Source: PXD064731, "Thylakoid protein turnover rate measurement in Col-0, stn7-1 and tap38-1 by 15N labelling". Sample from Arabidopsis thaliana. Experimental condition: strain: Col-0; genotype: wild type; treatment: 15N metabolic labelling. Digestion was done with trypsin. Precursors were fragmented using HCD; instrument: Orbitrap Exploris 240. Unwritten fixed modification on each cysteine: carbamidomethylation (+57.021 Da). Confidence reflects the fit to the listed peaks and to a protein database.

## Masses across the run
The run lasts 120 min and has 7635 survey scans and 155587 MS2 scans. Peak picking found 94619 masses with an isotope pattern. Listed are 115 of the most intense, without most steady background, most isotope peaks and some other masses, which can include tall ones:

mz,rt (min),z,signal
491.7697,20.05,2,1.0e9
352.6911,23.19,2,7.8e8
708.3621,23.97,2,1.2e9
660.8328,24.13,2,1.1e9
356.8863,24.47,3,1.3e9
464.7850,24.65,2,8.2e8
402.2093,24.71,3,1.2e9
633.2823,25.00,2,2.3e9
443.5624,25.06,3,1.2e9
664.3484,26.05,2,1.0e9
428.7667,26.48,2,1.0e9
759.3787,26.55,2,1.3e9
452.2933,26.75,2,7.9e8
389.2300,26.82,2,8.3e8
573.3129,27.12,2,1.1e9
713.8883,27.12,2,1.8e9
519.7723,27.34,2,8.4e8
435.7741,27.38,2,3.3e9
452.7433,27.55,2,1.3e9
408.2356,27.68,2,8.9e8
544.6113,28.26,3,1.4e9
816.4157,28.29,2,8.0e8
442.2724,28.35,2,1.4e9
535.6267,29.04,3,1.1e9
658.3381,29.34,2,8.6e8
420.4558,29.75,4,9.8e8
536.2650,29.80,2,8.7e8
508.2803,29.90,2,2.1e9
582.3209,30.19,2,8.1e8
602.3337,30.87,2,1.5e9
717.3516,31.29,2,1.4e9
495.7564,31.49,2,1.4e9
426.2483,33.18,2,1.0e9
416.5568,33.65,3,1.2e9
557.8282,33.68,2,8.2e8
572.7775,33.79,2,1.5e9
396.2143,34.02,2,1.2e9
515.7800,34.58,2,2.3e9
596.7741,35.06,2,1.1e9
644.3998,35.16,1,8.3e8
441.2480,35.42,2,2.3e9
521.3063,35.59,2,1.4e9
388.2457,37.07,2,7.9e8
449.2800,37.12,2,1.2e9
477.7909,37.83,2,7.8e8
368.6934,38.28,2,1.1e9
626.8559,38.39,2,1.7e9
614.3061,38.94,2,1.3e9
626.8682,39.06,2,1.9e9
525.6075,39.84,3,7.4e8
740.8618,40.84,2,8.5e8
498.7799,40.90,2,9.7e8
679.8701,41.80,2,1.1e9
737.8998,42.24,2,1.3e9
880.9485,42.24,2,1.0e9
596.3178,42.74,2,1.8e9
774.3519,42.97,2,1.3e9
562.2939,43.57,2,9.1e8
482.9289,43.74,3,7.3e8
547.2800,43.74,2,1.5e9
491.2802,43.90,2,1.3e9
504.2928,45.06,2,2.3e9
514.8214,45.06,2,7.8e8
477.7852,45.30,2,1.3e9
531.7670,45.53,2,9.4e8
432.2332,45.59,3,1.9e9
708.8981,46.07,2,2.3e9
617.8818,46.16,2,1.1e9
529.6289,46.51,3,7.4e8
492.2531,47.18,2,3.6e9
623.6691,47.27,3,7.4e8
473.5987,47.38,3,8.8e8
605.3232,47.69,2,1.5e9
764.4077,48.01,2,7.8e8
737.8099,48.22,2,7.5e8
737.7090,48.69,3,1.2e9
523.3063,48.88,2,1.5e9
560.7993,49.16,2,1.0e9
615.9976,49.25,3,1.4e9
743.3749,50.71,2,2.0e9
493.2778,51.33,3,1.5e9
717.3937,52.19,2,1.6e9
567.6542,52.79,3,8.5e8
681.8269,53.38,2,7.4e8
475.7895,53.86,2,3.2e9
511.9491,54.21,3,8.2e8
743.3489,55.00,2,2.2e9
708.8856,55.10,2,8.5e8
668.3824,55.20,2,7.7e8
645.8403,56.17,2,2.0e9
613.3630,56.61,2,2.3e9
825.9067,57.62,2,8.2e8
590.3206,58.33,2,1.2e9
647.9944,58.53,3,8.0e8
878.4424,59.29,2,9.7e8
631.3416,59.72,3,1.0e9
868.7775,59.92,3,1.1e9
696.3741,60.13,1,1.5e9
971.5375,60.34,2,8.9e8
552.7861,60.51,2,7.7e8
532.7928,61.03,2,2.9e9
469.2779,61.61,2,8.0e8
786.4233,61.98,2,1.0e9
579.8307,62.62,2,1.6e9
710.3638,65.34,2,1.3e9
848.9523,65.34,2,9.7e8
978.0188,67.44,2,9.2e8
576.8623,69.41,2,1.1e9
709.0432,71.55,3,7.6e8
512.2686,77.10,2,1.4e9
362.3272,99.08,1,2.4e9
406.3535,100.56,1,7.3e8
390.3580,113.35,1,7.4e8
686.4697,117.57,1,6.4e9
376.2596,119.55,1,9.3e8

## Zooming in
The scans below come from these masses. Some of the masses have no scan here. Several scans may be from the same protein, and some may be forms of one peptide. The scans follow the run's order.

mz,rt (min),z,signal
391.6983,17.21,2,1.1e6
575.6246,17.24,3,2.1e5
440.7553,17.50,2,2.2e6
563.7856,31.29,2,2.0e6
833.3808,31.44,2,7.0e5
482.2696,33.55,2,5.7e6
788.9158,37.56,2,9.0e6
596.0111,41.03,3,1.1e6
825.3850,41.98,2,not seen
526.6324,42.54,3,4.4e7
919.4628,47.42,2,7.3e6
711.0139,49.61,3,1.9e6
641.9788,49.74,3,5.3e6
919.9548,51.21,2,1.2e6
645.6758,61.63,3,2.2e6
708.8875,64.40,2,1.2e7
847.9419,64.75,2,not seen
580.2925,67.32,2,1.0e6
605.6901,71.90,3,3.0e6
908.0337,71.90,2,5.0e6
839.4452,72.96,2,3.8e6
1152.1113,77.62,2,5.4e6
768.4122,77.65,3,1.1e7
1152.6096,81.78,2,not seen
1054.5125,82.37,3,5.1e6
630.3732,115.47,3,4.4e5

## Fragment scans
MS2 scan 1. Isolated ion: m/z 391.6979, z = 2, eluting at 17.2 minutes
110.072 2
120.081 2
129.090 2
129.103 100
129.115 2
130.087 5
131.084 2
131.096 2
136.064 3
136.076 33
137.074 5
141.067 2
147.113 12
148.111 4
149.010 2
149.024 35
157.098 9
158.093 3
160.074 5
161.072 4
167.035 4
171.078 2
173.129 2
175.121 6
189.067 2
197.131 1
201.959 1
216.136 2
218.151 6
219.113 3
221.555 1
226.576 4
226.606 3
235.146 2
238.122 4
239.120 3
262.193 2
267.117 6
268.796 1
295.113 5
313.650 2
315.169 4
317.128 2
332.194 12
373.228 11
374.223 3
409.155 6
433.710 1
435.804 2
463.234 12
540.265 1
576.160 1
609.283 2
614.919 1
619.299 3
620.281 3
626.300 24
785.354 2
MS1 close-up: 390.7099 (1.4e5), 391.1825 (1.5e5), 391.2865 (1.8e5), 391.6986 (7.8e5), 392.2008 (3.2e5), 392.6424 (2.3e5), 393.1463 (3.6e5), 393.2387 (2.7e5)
Ion assignments: y1 = 147.113 | y2 = 218.151 | y3 = 332.194 | y4 = 463.234 | y5 = 626.300 | y5(2+) = 313.650 | b2 = 157.098 | y1-NH3 = 130.087 | y3-NH3 = 315.169 | a2 = 129.103 | int YM-CO = 267.117 | int YM = 295.113 | int MNA = 317.128 | int YMN = 409.155 | immonium Y = 136.076
Rank 1: GVYMNAK (confidence 95%)

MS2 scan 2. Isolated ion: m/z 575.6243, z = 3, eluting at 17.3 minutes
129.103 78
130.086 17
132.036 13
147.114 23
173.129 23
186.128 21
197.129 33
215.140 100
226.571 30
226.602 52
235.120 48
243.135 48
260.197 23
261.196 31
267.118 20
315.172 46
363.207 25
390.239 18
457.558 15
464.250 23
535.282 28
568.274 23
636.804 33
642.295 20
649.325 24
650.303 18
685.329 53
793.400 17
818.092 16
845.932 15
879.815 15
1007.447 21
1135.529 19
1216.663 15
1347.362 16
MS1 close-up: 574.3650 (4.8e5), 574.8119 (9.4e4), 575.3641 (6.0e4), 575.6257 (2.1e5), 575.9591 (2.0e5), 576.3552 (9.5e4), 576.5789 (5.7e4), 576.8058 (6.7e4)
Ion assignments: y4 = 464.250 | y5 = 535.282 | y6 = 649.325 | y9 = 1007.447 | y10 = 1135.529 | y10(2+) = 568.274 | y11(2+) = 636.804 | y12(2+) = 685.329 | b2 = 243.135 | a2 = 215.140
Rank 1: ELLPHKNDENATTSR (confidence 99%)

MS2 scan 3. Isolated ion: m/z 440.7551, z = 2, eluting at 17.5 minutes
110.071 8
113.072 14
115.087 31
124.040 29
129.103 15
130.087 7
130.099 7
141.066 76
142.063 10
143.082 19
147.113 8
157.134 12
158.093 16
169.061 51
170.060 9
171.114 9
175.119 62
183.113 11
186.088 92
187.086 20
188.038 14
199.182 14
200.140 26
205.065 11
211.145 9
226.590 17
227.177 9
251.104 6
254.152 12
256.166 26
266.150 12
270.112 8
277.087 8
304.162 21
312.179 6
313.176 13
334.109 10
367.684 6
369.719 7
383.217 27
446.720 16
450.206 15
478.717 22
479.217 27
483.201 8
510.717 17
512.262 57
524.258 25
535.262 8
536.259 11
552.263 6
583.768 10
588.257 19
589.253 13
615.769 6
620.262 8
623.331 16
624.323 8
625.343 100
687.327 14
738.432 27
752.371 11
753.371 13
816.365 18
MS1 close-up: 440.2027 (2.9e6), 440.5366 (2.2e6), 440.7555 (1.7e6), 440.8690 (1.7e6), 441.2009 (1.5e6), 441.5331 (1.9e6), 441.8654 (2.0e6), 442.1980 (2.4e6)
Ion assignments: y1 = 175.119 | y2 = 312.179 | y3 = 383.217 | y4 = 512.262 | y5 = 625.343 | y5(2+) = 313.176 | y6 = 738.432 | y6(2+) = 369.719 | b2 = 143.082 | b3 = 256.166 | y1-NH3 = 158.093 | a2 = 115.087 | immonium H = 110.071
Rank 1: AAILEAHR (confidence 99%)

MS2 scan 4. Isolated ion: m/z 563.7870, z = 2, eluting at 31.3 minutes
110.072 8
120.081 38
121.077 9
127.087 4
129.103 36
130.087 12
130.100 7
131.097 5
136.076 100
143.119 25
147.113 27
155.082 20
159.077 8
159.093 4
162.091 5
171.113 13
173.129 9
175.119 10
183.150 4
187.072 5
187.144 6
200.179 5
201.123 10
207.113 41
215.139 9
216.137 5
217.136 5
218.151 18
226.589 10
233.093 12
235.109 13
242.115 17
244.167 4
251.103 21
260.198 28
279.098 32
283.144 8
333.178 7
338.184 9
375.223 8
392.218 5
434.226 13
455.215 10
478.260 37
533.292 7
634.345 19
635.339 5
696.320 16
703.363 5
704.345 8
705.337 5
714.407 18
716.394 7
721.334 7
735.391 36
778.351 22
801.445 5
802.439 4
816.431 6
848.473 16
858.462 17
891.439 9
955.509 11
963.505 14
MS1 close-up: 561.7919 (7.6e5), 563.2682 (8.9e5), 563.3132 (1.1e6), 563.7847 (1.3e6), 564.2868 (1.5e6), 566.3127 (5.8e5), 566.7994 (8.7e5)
Ion assignments: y1 = 147.113 | y2 = 218.151 | y3 = 333.178 | y4 = 434.226 | y5 = 533.292 | y6 = 634.345 | y7 = 735.391 | y8 = 848.473 | y9 = 963.505 | b2 = 279.098 | y1-H2O = 129.103 | y1-NH3 = 130.087 | y2-NH3 = 201.123 | a2 = 251.103 | immonium Y = 136.076
Rank 1: YDITTVTDAK (confidence 99%)

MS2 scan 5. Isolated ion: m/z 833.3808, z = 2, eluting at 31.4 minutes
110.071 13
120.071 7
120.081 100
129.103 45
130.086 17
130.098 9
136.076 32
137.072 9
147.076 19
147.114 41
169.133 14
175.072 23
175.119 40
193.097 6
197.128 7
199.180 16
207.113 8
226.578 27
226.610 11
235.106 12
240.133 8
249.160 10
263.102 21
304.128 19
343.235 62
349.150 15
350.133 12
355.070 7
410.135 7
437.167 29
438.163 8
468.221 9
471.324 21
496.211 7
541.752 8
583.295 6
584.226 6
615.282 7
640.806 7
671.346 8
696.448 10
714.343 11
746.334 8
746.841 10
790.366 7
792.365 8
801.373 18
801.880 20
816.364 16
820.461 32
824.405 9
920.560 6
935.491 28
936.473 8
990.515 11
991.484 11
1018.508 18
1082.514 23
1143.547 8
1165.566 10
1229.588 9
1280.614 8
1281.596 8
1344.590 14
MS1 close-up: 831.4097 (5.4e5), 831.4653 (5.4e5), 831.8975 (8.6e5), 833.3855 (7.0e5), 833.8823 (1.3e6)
Ion assignments: y1 = 147.114 | y3 = 343.235 | y4 = 471.324 | y7 = 820.461 | y8 = 935.491 | y9 = 1082.514 | y9(2+) = 541.752 | y10 = 1229.588 | y11 = 1344.590 | y12(2+) = 746.334 | b2 = 175.072 | b4 = 437.167 | b5 = 584.226 | y1-H2O = 129.103 | y1-NH3 = 130.086 | y11-CH4SO = 1280.614 | y12-CH4SO(2+) = 714.343 | b3-H2O = 304.128 | a2 = 147.076 | precursor-CH4SO(2+) = 801.373 | int PV-CO = 169.133 | int PV = 197.128 | int SF-CO = 207.113 | int SF = 235.106 | int FD = 263.102 | int SFD = 350.133 | int DFM(ox) = 410.135 | immonium F = 120.081 | immonium Y = 136.076 | y12(2+) iso1 = 746.841 | precursor-CH4SO(2+) iso1 = 801.880
Rank 1: SSFDFM(ox)DGYEKPVK (confidence 99%)

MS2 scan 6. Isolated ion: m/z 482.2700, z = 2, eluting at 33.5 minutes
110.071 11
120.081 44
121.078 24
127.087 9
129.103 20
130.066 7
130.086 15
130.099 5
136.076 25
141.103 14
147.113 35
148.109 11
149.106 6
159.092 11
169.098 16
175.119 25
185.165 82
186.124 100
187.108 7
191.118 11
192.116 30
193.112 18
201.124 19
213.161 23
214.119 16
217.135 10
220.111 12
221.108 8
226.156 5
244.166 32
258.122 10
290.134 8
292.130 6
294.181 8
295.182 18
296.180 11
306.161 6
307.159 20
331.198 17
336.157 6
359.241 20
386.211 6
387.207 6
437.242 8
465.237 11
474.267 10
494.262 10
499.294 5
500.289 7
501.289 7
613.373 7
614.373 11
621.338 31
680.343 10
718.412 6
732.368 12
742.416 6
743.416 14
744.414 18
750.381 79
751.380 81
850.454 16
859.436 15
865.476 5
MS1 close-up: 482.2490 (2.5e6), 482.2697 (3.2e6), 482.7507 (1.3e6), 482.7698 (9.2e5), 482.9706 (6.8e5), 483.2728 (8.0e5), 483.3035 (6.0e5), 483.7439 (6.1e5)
Ion assignments: y1 = 147.113 | y2 = 244.166 | y3 = 331.198 | y4 = 494.262 | y5 = 680.343 | y6 = 751.380 | y7 = 850.454 | b2 = 213.161 | y1-H2O = 129.103 | y1-NH3 = 130.086 | y2-H2O = 226.156 | a2 = 185.165 | immonium Y = 136.076 | immonium W = 159.092
Rank 1: IVAWYSPK (confidence 99%)
Further peaks fit a co-eluting peptide: NVEFDALR (2+), giving y1 = 175.119 | b2 = 214.119 | y3 = 359.241 | y4 = 474.267 | y5 = 621.338 | y6 = 750.381

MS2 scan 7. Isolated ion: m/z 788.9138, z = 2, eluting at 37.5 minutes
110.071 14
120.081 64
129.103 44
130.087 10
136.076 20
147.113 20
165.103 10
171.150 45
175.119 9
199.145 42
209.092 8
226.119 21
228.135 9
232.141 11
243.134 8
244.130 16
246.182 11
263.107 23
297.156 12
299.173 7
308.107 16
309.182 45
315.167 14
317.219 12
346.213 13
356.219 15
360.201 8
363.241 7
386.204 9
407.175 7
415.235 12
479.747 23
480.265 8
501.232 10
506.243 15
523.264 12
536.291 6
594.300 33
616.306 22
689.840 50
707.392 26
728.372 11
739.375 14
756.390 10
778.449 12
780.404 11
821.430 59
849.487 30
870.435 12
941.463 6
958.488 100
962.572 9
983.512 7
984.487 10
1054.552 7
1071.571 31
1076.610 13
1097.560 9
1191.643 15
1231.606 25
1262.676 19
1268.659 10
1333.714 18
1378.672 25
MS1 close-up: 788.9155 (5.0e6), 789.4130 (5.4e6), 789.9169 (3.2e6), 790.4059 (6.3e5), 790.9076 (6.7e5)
Ion assignments: y1 = 175.119 | y2 = 232.141 | y3 = 360.201 | y4 = 523.264 | y5 = 594.300 | y6 = 707.392 | y7 = 821.430 | y8 = 958.488 | y8(2+) = 479.747 | y9 = 1071.571 | y9(2+) = 536.291 | y10 = 1231.606 | y10(2+) = 616.306 | y11 = 1378.672 | y11(2+) = 689.840 | y12(2+) = 739.375 | b2 = 199.145 | b3 = 346.213 | b4 = 506.243 | b6 = 756.390 | b7 = 870.435 | b8 = 983.512 | b9 = 1054.552 | y8-NH3 = 941.463 | a2 = 171.150 | precursor-NH3(2+) = 780.404 | int NI = 228.135 | int NIA = 299.173 | int FC = 308.107 | int VFC = 407.175 | immonium H = 110.071 | immonium F = 120.081 | immonium Y = 136.076
Rank 1: VVFCIHNIAYQGR (confidence 99%)

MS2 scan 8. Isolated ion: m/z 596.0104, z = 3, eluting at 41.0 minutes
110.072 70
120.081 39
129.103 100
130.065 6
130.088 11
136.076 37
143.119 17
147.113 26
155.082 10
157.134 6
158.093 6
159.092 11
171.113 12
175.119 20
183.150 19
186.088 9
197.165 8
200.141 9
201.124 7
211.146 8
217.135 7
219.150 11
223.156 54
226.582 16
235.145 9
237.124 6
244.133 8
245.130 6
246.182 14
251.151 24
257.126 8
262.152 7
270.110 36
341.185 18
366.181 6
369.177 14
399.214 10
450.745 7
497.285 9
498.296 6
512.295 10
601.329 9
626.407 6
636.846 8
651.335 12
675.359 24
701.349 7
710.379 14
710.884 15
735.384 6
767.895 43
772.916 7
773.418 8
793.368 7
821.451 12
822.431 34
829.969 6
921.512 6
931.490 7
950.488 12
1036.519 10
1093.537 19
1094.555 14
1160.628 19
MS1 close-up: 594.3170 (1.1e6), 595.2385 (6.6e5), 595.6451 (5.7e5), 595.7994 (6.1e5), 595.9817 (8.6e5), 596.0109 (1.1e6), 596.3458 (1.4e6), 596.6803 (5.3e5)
Ion assignments: y1 = 147.113 | y2 = 246.182 | y5 = 651.335 | y7 = 821.451 | y8 = 950.488 | y10 = 1160.628 | y14(2+) = 772.916 | b5 = 498.296 | b6 = 626.407 | y1-H2O = 129.103 | y1-NH3 = 130.088 | immonium F = 120.081 | y14(2+) iso1 = 773.418
Rank 1: KINAAKPIEAVFEEVK (confidence 99%)

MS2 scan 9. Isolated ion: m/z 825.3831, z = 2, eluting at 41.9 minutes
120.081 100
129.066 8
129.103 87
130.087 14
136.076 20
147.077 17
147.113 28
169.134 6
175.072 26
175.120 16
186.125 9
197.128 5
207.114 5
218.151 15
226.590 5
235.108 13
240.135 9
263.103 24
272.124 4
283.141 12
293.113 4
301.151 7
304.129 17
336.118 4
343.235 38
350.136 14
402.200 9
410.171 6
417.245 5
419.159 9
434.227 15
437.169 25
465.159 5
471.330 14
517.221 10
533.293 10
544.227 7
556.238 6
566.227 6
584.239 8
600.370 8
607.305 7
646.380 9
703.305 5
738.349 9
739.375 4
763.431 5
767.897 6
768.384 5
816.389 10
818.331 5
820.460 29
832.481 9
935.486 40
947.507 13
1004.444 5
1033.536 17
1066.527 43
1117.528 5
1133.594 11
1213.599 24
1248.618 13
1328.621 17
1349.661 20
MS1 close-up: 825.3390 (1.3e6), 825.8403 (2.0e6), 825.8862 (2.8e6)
Against scan 5, the neutral mass is about 16.00 Da lighter. The peaks in common include that scan's b2, b4, b5, y1, y3, y4, y7 and y8. Shifted by that mass, divided by the ion's charge: scan 5's y9 to 1066.527, y10 to 1213.599, y11 to 1328.621, y12(2+) to 738.349.
Ion assignments: y1 = 147.113 | y3 = 343.235 | y4 = 471.330 | y5 = 600.370 | y6 = 763.431 | y7 = 820.460 | y8 = 935.486 | y9 = 1066.527 | y10 = 1213.599 | y10(2+) = 607.305 | y11 = 1328.621 | y12(2+) = 738.349 | b2 = 175.072 | b4 = 437.169 | b5 = 584.239 | y1-H2O = 129.103 | y1-NH3 = 130.087 | b3-H2O = 304.129 | b4-H2O = 419.159 | b5-H2O = 566.227 | a2 = 147.077 | a5 = 556.238 | int PV-CO = 169.134 | int PV = 197.128 | int SF-CO = 207.114 | int SF = 235.108 | int FD = 263.103 | int YE = 293.113 | int DGY = 336.118 | int SFD = 350.136 | int FDF = 410.171 | immonium F = 120.081 | immonium Y = 136.076
Rank 1: SSFDFMDGYEKPVK (confidence 99%)

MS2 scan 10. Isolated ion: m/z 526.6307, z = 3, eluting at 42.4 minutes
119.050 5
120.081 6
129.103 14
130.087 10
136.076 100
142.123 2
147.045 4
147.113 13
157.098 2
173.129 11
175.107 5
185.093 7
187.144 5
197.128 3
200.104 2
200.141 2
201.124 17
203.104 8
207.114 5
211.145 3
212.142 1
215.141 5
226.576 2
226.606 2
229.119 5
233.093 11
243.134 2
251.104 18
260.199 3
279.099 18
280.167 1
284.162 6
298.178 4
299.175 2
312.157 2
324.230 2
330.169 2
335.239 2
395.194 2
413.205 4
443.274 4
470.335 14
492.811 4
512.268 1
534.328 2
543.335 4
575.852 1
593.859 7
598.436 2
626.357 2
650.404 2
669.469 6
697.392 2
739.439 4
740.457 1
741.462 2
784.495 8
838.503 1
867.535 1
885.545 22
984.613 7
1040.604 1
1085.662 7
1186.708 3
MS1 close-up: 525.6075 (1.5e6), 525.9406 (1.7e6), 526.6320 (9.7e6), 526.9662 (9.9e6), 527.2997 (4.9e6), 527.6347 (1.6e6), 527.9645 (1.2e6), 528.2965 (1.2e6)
Against scan 4, this peptide measures about 451.31 Da heavier. Shared peaks include scan 4's b2 and y1. Shifted by that mass: that scan's y2 to 669.469 (y6 here), y3 to 784.495 (y7 here), y4 to 885.545 (y8 here), y5 to 984.613 (y9 here), y6 to 1085.662 (y10 here).
Ion assignments: y1 = 147.113 | y2 = 260.199 | y3(2+) = 187.144 | y4 = 470.335 | y5 = 598.436 | y6 = 669.469 | y6(2+) = 335.239 | y7 = 784.495 | y8 = 885.545 | y8(2+) = 443.274 | y9 = 984.613 | y9(2+) = 492.811 | y10 = 1085.662 | y10(2+) = 543.335 | y11 = 1186.708 | y11(2+) = 593.859 | y12(2+) = 650.404 | b2 = 279.099 | y1-H2O = 129.103 | y1-NH3 = 130.087 | y8-H2O = 867.535 | y10-H2O(2+) = 534.328 | a2 = 251.104 | int TV-CO = 173.129 | int TT-CO = 175.107 | int TT-H2O = 185.093 | int IT-H2O = 197.128 | int AK = 200.141 | int TV = 201.124 | int TT = 203.104 | int PL = 211.145 | int IT = 215.141 | int DI = 229.119 | int DIT-H2O = 312.157 | int PLI = 324.230 | int DIT = 330.169 | immonium Y = 136.076
Rank 1: YDITTVTDAKPLIK (confidence 99%)

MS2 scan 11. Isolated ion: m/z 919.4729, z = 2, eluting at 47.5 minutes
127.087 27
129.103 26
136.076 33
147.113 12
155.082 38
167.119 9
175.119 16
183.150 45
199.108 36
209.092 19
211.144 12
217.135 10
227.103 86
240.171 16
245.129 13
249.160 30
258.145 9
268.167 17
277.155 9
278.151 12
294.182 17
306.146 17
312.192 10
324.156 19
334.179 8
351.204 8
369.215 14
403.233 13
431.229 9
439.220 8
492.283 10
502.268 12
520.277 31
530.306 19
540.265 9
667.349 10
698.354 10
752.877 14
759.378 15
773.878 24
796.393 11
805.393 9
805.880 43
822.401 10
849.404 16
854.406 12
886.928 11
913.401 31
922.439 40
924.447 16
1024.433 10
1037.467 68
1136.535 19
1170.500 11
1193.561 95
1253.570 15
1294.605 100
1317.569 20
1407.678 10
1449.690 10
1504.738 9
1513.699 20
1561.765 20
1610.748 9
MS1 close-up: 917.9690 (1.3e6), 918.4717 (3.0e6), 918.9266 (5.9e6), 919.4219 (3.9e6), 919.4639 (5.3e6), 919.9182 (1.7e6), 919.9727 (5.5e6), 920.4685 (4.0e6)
Ion assignments: y1 = 175.119 | y4 = 530.306 | y6 = 759.378 | y7 = 922.439 | y8 = 1037.467 | y9 = 1136.535 | y11 = 1294.605 | y12 = 1407.678 | y13 = 1504.738 | y13(2+) = 752.877 | y14 = 1561.765 | b2 = 277.155 | b3 = 334.179 | b4 = 431.229 | y15-NH3(2+) = 854.406 | a2 = 249.160 | a4 = 403.233 | int TGV = 258.145 | int GPI = 268.167 | int PIT-H2O = 294.182 | int PIT = 312.192 | int GPIT = 369.215 | immonium Y = 136.076
Rank 1: IYGPITGVDYNDNQLR (confidence 90%)

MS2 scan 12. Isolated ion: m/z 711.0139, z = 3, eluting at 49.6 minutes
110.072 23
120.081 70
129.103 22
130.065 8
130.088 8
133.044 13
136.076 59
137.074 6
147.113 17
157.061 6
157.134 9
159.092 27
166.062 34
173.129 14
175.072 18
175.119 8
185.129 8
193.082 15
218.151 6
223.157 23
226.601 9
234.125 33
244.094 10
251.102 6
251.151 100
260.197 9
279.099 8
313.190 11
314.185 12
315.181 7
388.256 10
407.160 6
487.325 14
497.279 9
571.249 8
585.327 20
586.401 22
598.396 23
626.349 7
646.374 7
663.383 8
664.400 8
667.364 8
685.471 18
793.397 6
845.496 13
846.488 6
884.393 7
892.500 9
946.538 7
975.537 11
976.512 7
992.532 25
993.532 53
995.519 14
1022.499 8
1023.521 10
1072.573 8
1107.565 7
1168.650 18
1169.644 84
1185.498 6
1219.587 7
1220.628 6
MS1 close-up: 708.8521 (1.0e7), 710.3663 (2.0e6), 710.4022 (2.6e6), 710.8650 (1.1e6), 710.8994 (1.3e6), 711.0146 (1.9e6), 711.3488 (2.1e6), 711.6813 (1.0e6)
Ion assignments: y1 = 147.113 | y2 = 260.197 | y3 = 388.256 | y4 = 487.325 | y5 = 586.401 | y6 = 685.471 | y7 = 845.496 | y8 = 946.538 | b2 = 279.099 | b3 = 407.160 | b7 = 884.393 | b9 = 1185.498 | y1-H2O = 129.103 | y1-NH3 = 130.088 | a2 = 251.102 | immonium C(cam) = 133.044 | immonium Y = 136.076 | immonium W = 159.092
Rank 1: YDQYKDAWDTCVVVQIK (confidence 99%)

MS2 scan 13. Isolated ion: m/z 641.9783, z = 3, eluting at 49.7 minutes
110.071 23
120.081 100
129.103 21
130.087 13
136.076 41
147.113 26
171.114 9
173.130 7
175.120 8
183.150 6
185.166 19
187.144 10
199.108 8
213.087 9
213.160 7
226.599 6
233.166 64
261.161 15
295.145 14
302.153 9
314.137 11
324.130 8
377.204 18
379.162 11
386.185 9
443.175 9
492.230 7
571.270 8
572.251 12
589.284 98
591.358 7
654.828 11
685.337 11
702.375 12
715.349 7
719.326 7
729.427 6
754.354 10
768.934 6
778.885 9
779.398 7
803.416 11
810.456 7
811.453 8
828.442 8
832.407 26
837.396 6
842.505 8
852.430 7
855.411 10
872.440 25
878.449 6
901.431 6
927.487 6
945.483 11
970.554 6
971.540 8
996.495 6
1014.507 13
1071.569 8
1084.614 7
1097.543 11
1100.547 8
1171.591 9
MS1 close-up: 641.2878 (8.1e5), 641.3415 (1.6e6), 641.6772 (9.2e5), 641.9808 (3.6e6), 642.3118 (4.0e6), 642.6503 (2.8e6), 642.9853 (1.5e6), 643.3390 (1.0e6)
Ion assignments: nothing assigned
Rank 1: unassigned

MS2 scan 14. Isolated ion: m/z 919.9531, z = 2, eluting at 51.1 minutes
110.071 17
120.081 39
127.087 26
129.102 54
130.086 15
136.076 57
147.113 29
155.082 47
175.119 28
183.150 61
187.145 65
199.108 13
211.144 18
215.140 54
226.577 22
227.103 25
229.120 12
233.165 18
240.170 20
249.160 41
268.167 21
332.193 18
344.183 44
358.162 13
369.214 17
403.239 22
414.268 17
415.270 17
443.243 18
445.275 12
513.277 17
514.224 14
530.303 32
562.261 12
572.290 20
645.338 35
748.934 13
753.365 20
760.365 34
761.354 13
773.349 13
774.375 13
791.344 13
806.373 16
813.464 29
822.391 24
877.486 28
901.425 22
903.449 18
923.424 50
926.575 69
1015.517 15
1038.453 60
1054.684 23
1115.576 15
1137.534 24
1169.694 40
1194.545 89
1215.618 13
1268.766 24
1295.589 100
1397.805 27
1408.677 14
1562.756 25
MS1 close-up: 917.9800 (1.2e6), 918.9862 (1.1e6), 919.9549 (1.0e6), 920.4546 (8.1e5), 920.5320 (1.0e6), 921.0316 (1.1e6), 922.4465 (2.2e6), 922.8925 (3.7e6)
Relative to scan 11, this peptide measures about 0.96 Da heavier. Recurring here: that scan's y1 and y4. Shifted by that mass, divided by the ion's charge: scan 11's y11 to 1295.589, y13(2+) to 753.365, y14 to 1562.756.
Ion assignments: y1 = 175.119 | y4 = 530.303 | y5 = 645.338 | y6 = 760.365 | y7 = 923.424 | y8 = 1038.453 | y9 = 1137.534 | y11 = 1295.589 | y12 = 1408.677 | y13(2+) = 753.365 | y14 = 1562.756 | b11 = 1194.545 | y4-NH3 = 513.277 | y14-NH3(2+) = 773.349 | a2 = 249.160 | int GPI = 268.167 | int GPIT = 369.214 | immonium Y = 136.076
Rank 1: IYGPITGVDYN(deam)DNQLR (confidence 98%)

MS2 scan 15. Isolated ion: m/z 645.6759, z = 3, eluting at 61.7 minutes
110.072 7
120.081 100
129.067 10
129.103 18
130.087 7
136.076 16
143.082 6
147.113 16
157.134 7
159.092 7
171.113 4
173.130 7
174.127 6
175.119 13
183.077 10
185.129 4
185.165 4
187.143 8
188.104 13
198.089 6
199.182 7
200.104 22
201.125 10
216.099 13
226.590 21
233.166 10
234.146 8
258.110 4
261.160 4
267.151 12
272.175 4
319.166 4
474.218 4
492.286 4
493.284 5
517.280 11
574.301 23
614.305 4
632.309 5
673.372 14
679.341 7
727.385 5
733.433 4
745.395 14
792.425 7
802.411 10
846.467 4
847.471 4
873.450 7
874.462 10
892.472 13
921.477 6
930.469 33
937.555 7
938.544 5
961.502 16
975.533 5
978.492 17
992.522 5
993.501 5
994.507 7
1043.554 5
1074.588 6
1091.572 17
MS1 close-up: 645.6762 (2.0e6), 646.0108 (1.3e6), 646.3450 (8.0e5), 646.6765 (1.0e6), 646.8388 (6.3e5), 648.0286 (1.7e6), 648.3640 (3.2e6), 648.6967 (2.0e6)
Ion assignments: y1 = 147.113 | y2 = 234.146 | y4 = 517.280 | y5 = 574.301 | y6 = 673.372 | y7 = 802.411 | y8 = 873.450 | y9 = 930.469 | y10 = 1043.554 | b6 = 632.309 | b7 = 745.395 | b8 = 892.472 | y1-H2O = 129.103 | y1-NH3 = 130.087 | b6-H2O = 614.305 | b7-H2O = 727.385 | int GA = 129.067 | int IG = 171.113 | int IF-CO = 233.166 | int GAE = 258.110 | int IF = 261.160 | immonium F = 120.081 | immonium W = 159.092
Rank 1: EKGMSVIFIGAEVGPWSK (confidence 99%)

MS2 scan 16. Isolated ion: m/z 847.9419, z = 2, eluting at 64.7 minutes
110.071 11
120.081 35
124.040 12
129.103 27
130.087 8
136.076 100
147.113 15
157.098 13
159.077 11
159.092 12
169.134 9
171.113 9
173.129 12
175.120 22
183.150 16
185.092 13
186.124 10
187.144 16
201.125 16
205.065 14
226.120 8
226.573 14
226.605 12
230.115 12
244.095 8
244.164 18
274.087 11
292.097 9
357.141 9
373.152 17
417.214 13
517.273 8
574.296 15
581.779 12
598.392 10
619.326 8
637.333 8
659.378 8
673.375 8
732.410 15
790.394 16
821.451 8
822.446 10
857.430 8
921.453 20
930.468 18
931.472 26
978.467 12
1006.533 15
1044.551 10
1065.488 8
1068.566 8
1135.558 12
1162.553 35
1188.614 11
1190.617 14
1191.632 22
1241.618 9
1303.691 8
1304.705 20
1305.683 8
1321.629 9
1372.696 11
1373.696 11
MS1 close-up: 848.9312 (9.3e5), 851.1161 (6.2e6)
Ion assignments: y1 = 147.113 | y4 = 517.273 | y5 = 574.296 | y6 = 673.375 | y9 = 930.468 | y11 = 1190.617 | y12 = 1303.691 | b2 = 205.065 | b3 = 292.097 | y1-H2O = 129.103 | y1-NH3 = 130.087 | b3-H2O = 274.087 | b4-H2O = 373.152 | immonium F = 120.081 | immonium W = 159.092 | y9 iso1 = 931.472 | y12 iso1 = 1304.705
Rank 1: GM(ox)SVIFIGAEVGPWSK isolated at M+1 (confidence 99%)

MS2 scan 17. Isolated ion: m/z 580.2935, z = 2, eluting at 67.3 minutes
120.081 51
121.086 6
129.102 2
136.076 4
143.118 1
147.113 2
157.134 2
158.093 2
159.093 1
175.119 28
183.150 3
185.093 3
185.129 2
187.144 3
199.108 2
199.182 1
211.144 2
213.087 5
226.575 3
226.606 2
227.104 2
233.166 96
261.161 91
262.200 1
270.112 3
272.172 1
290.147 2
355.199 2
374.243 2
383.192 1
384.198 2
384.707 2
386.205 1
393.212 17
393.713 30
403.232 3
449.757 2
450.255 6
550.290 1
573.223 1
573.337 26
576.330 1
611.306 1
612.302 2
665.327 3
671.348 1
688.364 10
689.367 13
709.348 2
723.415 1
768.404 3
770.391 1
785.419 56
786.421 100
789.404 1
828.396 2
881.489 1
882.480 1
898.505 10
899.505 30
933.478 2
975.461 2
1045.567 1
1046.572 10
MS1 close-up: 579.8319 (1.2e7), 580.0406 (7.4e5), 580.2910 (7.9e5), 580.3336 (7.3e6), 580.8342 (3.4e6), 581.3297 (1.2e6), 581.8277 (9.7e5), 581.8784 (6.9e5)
Ion assignments: y1 = 175.119 | y2 = 290.147 | y3 = 403.232 | y5 = 665.327 | y6 = 828.396 | y7 = 975.461 | b2 = 185.129 | y1-NH3 = 158.093 | y3-NH3 = 386.205 | a2 = 157.134 | immonium F = 120.081 | immonium Y = 136.076 | immonium F iso1 = 121.086
Rank 1: LAFYDFLDR (confidence 99%)
Further peaks fit a co-eluting peptide: IFLPDGLLDR (2+), giving b2 = 261.161 | b3 = 374.243 | y5 = 573.337 | y6 = 688.364 | y7 = 785.419 | y8 = 898.505 | y9 = 1045.567

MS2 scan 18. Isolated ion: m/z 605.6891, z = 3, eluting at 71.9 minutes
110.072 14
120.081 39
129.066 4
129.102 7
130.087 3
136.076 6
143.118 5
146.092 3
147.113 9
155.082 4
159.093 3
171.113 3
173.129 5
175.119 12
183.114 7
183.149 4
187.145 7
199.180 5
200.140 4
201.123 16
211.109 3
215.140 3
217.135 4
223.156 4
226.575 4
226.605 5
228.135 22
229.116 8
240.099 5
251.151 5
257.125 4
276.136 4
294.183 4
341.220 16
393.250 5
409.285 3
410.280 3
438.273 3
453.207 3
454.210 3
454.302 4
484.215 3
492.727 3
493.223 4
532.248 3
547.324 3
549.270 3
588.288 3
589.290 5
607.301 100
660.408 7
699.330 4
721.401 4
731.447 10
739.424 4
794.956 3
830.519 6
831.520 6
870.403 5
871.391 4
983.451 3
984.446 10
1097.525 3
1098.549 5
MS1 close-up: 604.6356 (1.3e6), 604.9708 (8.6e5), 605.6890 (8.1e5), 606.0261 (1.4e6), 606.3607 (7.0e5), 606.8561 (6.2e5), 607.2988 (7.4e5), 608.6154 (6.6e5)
Ion assignments: y1 = 147.113 | y2 = 294.183 | y3 = 393.250 | y6 = 660.408 | y7 = 731.447 | y8 = 830.519 | b2 = 228.135 | b3 = 341.220 | b4 = 454.302 | y1-H2O = 129.102 | y1-NH3 = 130.087 | b2-NH3 = 211.109 | a2 = 200.140 | immonium F = 120.081
Rank 1: LNLIFQQQVAGPIVFK (confidence 99%)

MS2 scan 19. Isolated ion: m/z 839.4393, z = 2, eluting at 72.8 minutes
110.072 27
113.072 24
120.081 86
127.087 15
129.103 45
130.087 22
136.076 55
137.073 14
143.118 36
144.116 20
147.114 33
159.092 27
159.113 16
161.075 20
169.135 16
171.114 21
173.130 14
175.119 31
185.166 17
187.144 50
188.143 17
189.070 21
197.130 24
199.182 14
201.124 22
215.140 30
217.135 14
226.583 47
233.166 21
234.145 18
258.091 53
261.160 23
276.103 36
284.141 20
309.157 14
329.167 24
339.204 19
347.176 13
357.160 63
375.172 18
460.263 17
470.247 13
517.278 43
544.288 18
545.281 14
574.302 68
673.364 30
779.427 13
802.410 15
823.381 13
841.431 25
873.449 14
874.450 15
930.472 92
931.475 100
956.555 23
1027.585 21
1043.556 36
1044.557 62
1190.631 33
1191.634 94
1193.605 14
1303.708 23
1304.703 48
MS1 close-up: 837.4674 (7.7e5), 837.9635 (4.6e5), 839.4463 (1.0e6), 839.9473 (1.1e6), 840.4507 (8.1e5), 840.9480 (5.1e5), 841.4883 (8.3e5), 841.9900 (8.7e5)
Relative to scan 15, this peptide measures about 257.14 Da lighter. The peaks in common include that scan's y2, y4, y5, y6, y7, y8, y9 and y10. Shifted by that mass: scan 15's b6 to 375.172 (b4 here).
Ion assignments: y1 = 147.114 | y2 = 234.145 | y4 = 517.278 | y5 = 574.302 | y6 = 673.364 | y7 = 802.410 | y8 = 873.449 | y9 = 930.472 | y10 = 1043.556 | y11 = 1190.631 | y12 = 1303.708 | b2 = 189.070 | b3 = 276.103 | b4 = 375.172 | y1-H2O = 129.103 | y1-NH3 = 130.087 | b3-H2O = 258.091 | b4-H2O = 357.160 | b5-H2O = 470.247 | a2 = 161.075 | a4 = 347.176 | immonium F = 120.081 | immonium W = 159.092 | y8 iso1 = 874.450 | y9 iso1 = 931.475
Rank 1: GMSVIFIGAEVGPWSK (confidence 99%)

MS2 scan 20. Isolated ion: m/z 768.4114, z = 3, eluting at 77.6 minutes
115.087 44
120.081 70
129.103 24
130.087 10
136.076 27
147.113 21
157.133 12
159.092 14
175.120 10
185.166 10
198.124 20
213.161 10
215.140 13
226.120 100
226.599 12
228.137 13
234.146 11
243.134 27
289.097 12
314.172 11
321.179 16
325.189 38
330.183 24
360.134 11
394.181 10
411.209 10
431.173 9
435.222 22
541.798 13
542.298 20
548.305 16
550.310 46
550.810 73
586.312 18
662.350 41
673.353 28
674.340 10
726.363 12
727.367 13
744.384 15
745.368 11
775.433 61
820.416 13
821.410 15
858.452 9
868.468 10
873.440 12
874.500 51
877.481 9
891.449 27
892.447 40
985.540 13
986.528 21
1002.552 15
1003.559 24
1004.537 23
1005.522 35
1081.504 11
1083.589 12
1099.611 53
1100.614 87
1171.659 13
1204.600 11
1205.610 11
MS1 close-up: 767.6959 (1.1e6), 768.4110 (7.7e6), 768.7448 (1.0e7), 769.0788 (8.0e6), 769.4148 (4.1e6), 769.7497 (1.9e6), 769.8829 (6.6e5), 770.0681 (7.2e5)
Ion assignments: y1 = 147.113 | y2 = 234.146 | y3 = 321.179 | y4 = 435.222 | y5 = 548.305 | y6 = 662.350 | y7 = 775.433 | y8 = 874.500 | y9 = 1002.552 | y10 = 1099.611 | y10(2+) = 550.310 | b7 = 820.416 | b8 = 891.449 | b9 = 1004.537 | b11 = 1204.600 | y1-H2O = 129.103 | y1-NH3 = 130.087 | y9-NH3 = 985.540 | y10-NH3(2+) = 541.798 | b3-H2O = 330.183 | b8-H2O = 873.440 | b9-H2O = 986.528 | int ALE = 314.172 | int PQV = 325.189 | int CQA = 360.134 | int CQAA = 431.173 | immonium F = 120.081 | b11 iso1 = 1205.610
Rank 1: FSLLCQAALEAPQVLNLNSSK (confidence 99%)

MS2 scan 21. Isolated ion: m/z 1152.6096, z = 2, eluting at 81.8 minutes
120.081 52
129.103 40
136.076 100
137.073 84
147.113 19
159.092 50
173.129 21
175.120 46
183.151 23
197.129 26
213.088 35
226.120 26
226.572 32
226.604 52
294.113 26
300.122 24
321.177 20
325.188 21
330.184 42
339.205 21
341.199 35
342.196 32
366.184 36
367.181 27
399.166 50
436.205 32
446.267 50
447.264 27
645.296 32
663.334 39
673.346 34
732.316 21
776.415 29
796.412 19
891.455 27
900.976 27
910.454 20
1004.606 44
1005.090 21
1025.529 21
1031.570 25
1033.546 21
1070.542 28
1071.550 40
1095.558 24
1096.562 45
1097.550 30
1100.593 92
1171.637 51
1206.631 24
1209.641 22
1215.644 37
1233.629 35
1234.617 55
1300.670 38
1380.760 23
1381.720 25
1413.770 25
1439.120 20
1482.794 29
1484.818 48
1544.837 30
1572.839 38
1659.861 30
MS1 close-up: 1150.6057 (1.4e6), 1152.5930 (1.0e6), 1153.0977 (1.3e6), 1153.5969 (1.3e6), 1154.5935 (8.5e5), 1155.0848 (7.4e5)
Compared with scan 20, this peptide measures about 0.99 Da heavier. Shared peaks include scan 20's b8, y1 and y3. Moved by the same mass: scan 20's y4 to 436.205, y6 to 663.334, y7 to 776.415, y10 to 1100.593.
Ion assignments: y1 = 147.113 | y3 = 321.177 | y4 = 436.205 | y6 = 663.334 | y7 = 776.415 | y10 = 1100.593 | y11 = 1171.637 | y12 = 1300.670 | y13 = 1413.770 | y14 = 1484.818 | b8 = 891.455 | y1-H2O = 129.103 | y20-NH3(2+) = 1070.542 | b3-H2O = 330.184 | int PQV = 325.188 | immonium F = 120.081
Rank 1: FSLLCQAALEAPQVLNLN(deam)SSK (confidence 95%)

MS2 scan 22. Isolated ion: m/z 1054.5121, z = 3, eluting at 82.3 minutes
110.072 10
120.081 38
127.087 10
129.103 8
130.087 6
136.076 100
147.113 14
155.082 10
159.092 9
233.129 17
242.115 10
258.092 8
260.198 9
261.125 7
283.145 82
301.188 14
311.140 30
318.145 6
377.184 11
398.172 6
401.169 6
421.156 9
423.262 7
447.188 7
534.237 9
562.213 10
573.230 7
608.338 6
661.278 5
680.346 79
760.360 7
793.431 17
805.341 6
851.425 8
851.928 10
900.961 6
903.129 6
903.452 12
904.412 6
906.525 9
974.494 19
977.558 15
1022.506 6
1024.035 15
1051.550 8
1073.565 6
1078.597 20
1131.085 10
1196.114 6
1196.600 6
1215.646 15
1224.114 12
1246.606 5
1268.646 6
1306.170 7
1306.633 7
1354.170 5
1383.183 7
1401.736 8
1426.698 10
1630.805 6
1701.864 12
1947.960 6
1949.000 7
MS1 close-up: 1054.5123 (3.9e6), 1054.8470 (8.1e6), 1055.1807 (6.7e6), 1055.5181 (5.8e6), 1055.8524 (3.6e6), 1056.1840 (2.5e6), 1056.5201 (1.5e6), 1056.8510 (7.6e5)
Ion assignments: y1 = 147.113 | y2 = 260.198 | y3 = 423.262 | y5 = 680.346 | y6 = 793.431 | y7 = 906.525 | y8 = 977.558 | y9 = 1078.597 | y10 = 1215.646 | y10(2+) = 608.338 | y11 = 1401.736 | y13 = 1630.805 | y14 = 1701.864 | y14(2+) = 851.425 | y15(2+) = 900.961 | y16 = 1947.960 | y16(2+) = 974.494 | y17(2+) = 1024.035 | y18(2+) = 1073.565 | y19(2+) = 1131.085 | y21(2+) = 1224.114 | y23(2+) = 1354.170 | b2 = 311.140 | b3 = 398.172 | y1-H2O = 129.103 | y1-NH3 = 130.087 | b5-H2O = 534.237 | a2 = 283.145 | int GP-CO = 127.087 | int GP = 155.082 | int PY-CO = 233.129 | int SGP = 242.115 | int PC = 258.092 | int PY = 261.125 | int GPY = 318.145 | int GEDV = 401.169 | int PCY = 421.156 | int PYGE = 447.188 | int PYGED = 562.213 | immonium H = 110.072 | immonium F = 120.081 | immonium Y = 136.076 | immonium W = 159.092 | y14(2+) iso1 = 851.928
Rank 1: YFSGPYGEDVVFVANDWHTALLPCYLK (confidence 99%)

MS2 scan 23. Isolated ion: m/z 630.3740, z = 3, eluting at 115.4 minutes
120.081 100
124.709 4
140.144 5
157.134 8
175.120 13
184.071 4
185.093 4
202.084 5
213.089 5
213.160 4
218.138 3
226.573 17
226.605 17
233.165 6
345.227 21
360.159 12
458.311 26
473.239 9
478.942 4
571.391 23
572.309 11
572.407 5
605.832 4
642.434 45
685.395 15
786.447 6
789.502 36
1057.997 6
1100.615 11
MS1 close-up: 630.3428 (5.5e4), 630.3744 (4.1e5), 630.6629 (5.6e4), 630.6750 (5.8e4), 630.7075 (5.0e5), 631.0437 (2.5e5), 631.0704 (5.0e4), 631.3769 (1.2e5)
Ion assignments: y1 = 175.120 | y3 = 345.227 | y4 = 458.311 | y5 = 571.391 | y6 = 642.434 | y7 = 789.502 | b2 = 213.089 | b3 = 360.159 | b4 = 473.239 | b5 = 572.309 | b6 = 685.395 | b7 = 786.447 | b10 = 1100.615 | a2 = 185.093 | int SN-H2O = 184.071 | int SN = 202.084 | int IV = 213.160 | immonium F = 120.081
Rank 1: DPFIVLTSNLFAILGLR (confidence 99%)

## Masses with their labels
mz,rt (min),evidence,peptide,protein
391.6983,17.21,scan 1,GVYMNAK,GBSS1
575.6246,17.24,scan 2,ELLPHKNDENATTSR,TERC
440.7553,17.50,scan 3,AAILEAHR,GBSS1
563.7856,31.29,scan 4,YDITTVTDAK,GBSS1
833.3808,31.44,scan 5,SSFDFM(ox)DGYEKPVK,GBSS1
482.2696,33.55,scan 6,IVAWYSPK,Expressed protein (O80503)
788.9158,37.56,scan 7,VVFCIHNIAYQGR,GBSS1
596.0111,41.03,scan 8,KINAAKPIEAVFEEVK,UMK3
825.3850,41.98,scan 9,SSFDFMDGYEKPVK,GBSS1
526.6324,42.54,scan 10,YDITTVTDAKPLIK,GBSS1
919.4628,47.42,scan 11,IYGPITGVDYNDNQLR,GBSS1
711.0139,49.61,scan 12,YDQYKDAWDTCVVVQIK,GBSS1
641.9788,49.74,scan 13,unknown,-
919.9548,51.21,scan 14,IYGPITGVDYN(deam)DNQLR,GBSS1
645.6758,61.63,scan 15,EKGMSVIFIGAEVGPWSK,GBSS1
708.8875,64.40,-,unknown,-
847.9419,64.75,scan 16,GM(ox)SVIFIGAEVGPWSK isolated at M+1,GBSS1
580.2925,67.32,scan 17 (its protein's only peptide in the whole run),LAFYDFLDR,XI-1 (rests on one peptide)
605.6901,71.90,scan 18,LNLIFQQQVAGPIVFK,Expressed protein (O80503)
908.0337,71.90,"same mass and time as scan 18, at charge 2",LNLIFQQQVAGPIVFK,Expressed protein (O80503)
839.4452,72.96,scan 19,GMSVIFIGAEVGPWSK,GBSS1
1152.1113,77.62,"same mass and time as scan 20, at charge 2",FSLLCQAALEAPQVLNLNSSK,GBSS1
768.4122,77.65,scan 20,FSLLCQAALEAPQVLNLNSSK,GBSS1
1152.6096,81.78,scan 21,FSLLCQAALEAPQVLNLN(deam)SSK,GBSS1
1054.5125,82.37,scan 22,YFSGPYGEDVVFVANDWHTALLPCYLK,GBSS1
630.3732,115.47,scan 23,DPFIVLTSNLFAILGLR,TERC

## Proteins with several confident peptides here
- Scans 1, 3, 4, 5, 7, 9, 10, 11, 12, 14, 15, 16, 19, 20, 21 and 22: 12 peptides of Granule-bound starch synthase 1, chloroplastic/amyloplastic (GBSS1, Q9MAQ0). These scans cover residues 81-98, 127-143, 183-246, 253-272, 289-302, 311-318 and 373-386 of its 610 residues.
- Scans 2 and 23: 2 peptides of Thylakoid membrane protein TERC, chloroplastic (TERC, F4JZG9). These scans cover residues 80-94 and 300-316 of its 384 residues.
- Scans 6 and 18: 2 peptides of Expressed protein (At2g44640, O80503). These scans cover residues 385-400 and 431-438 of its 451 residues.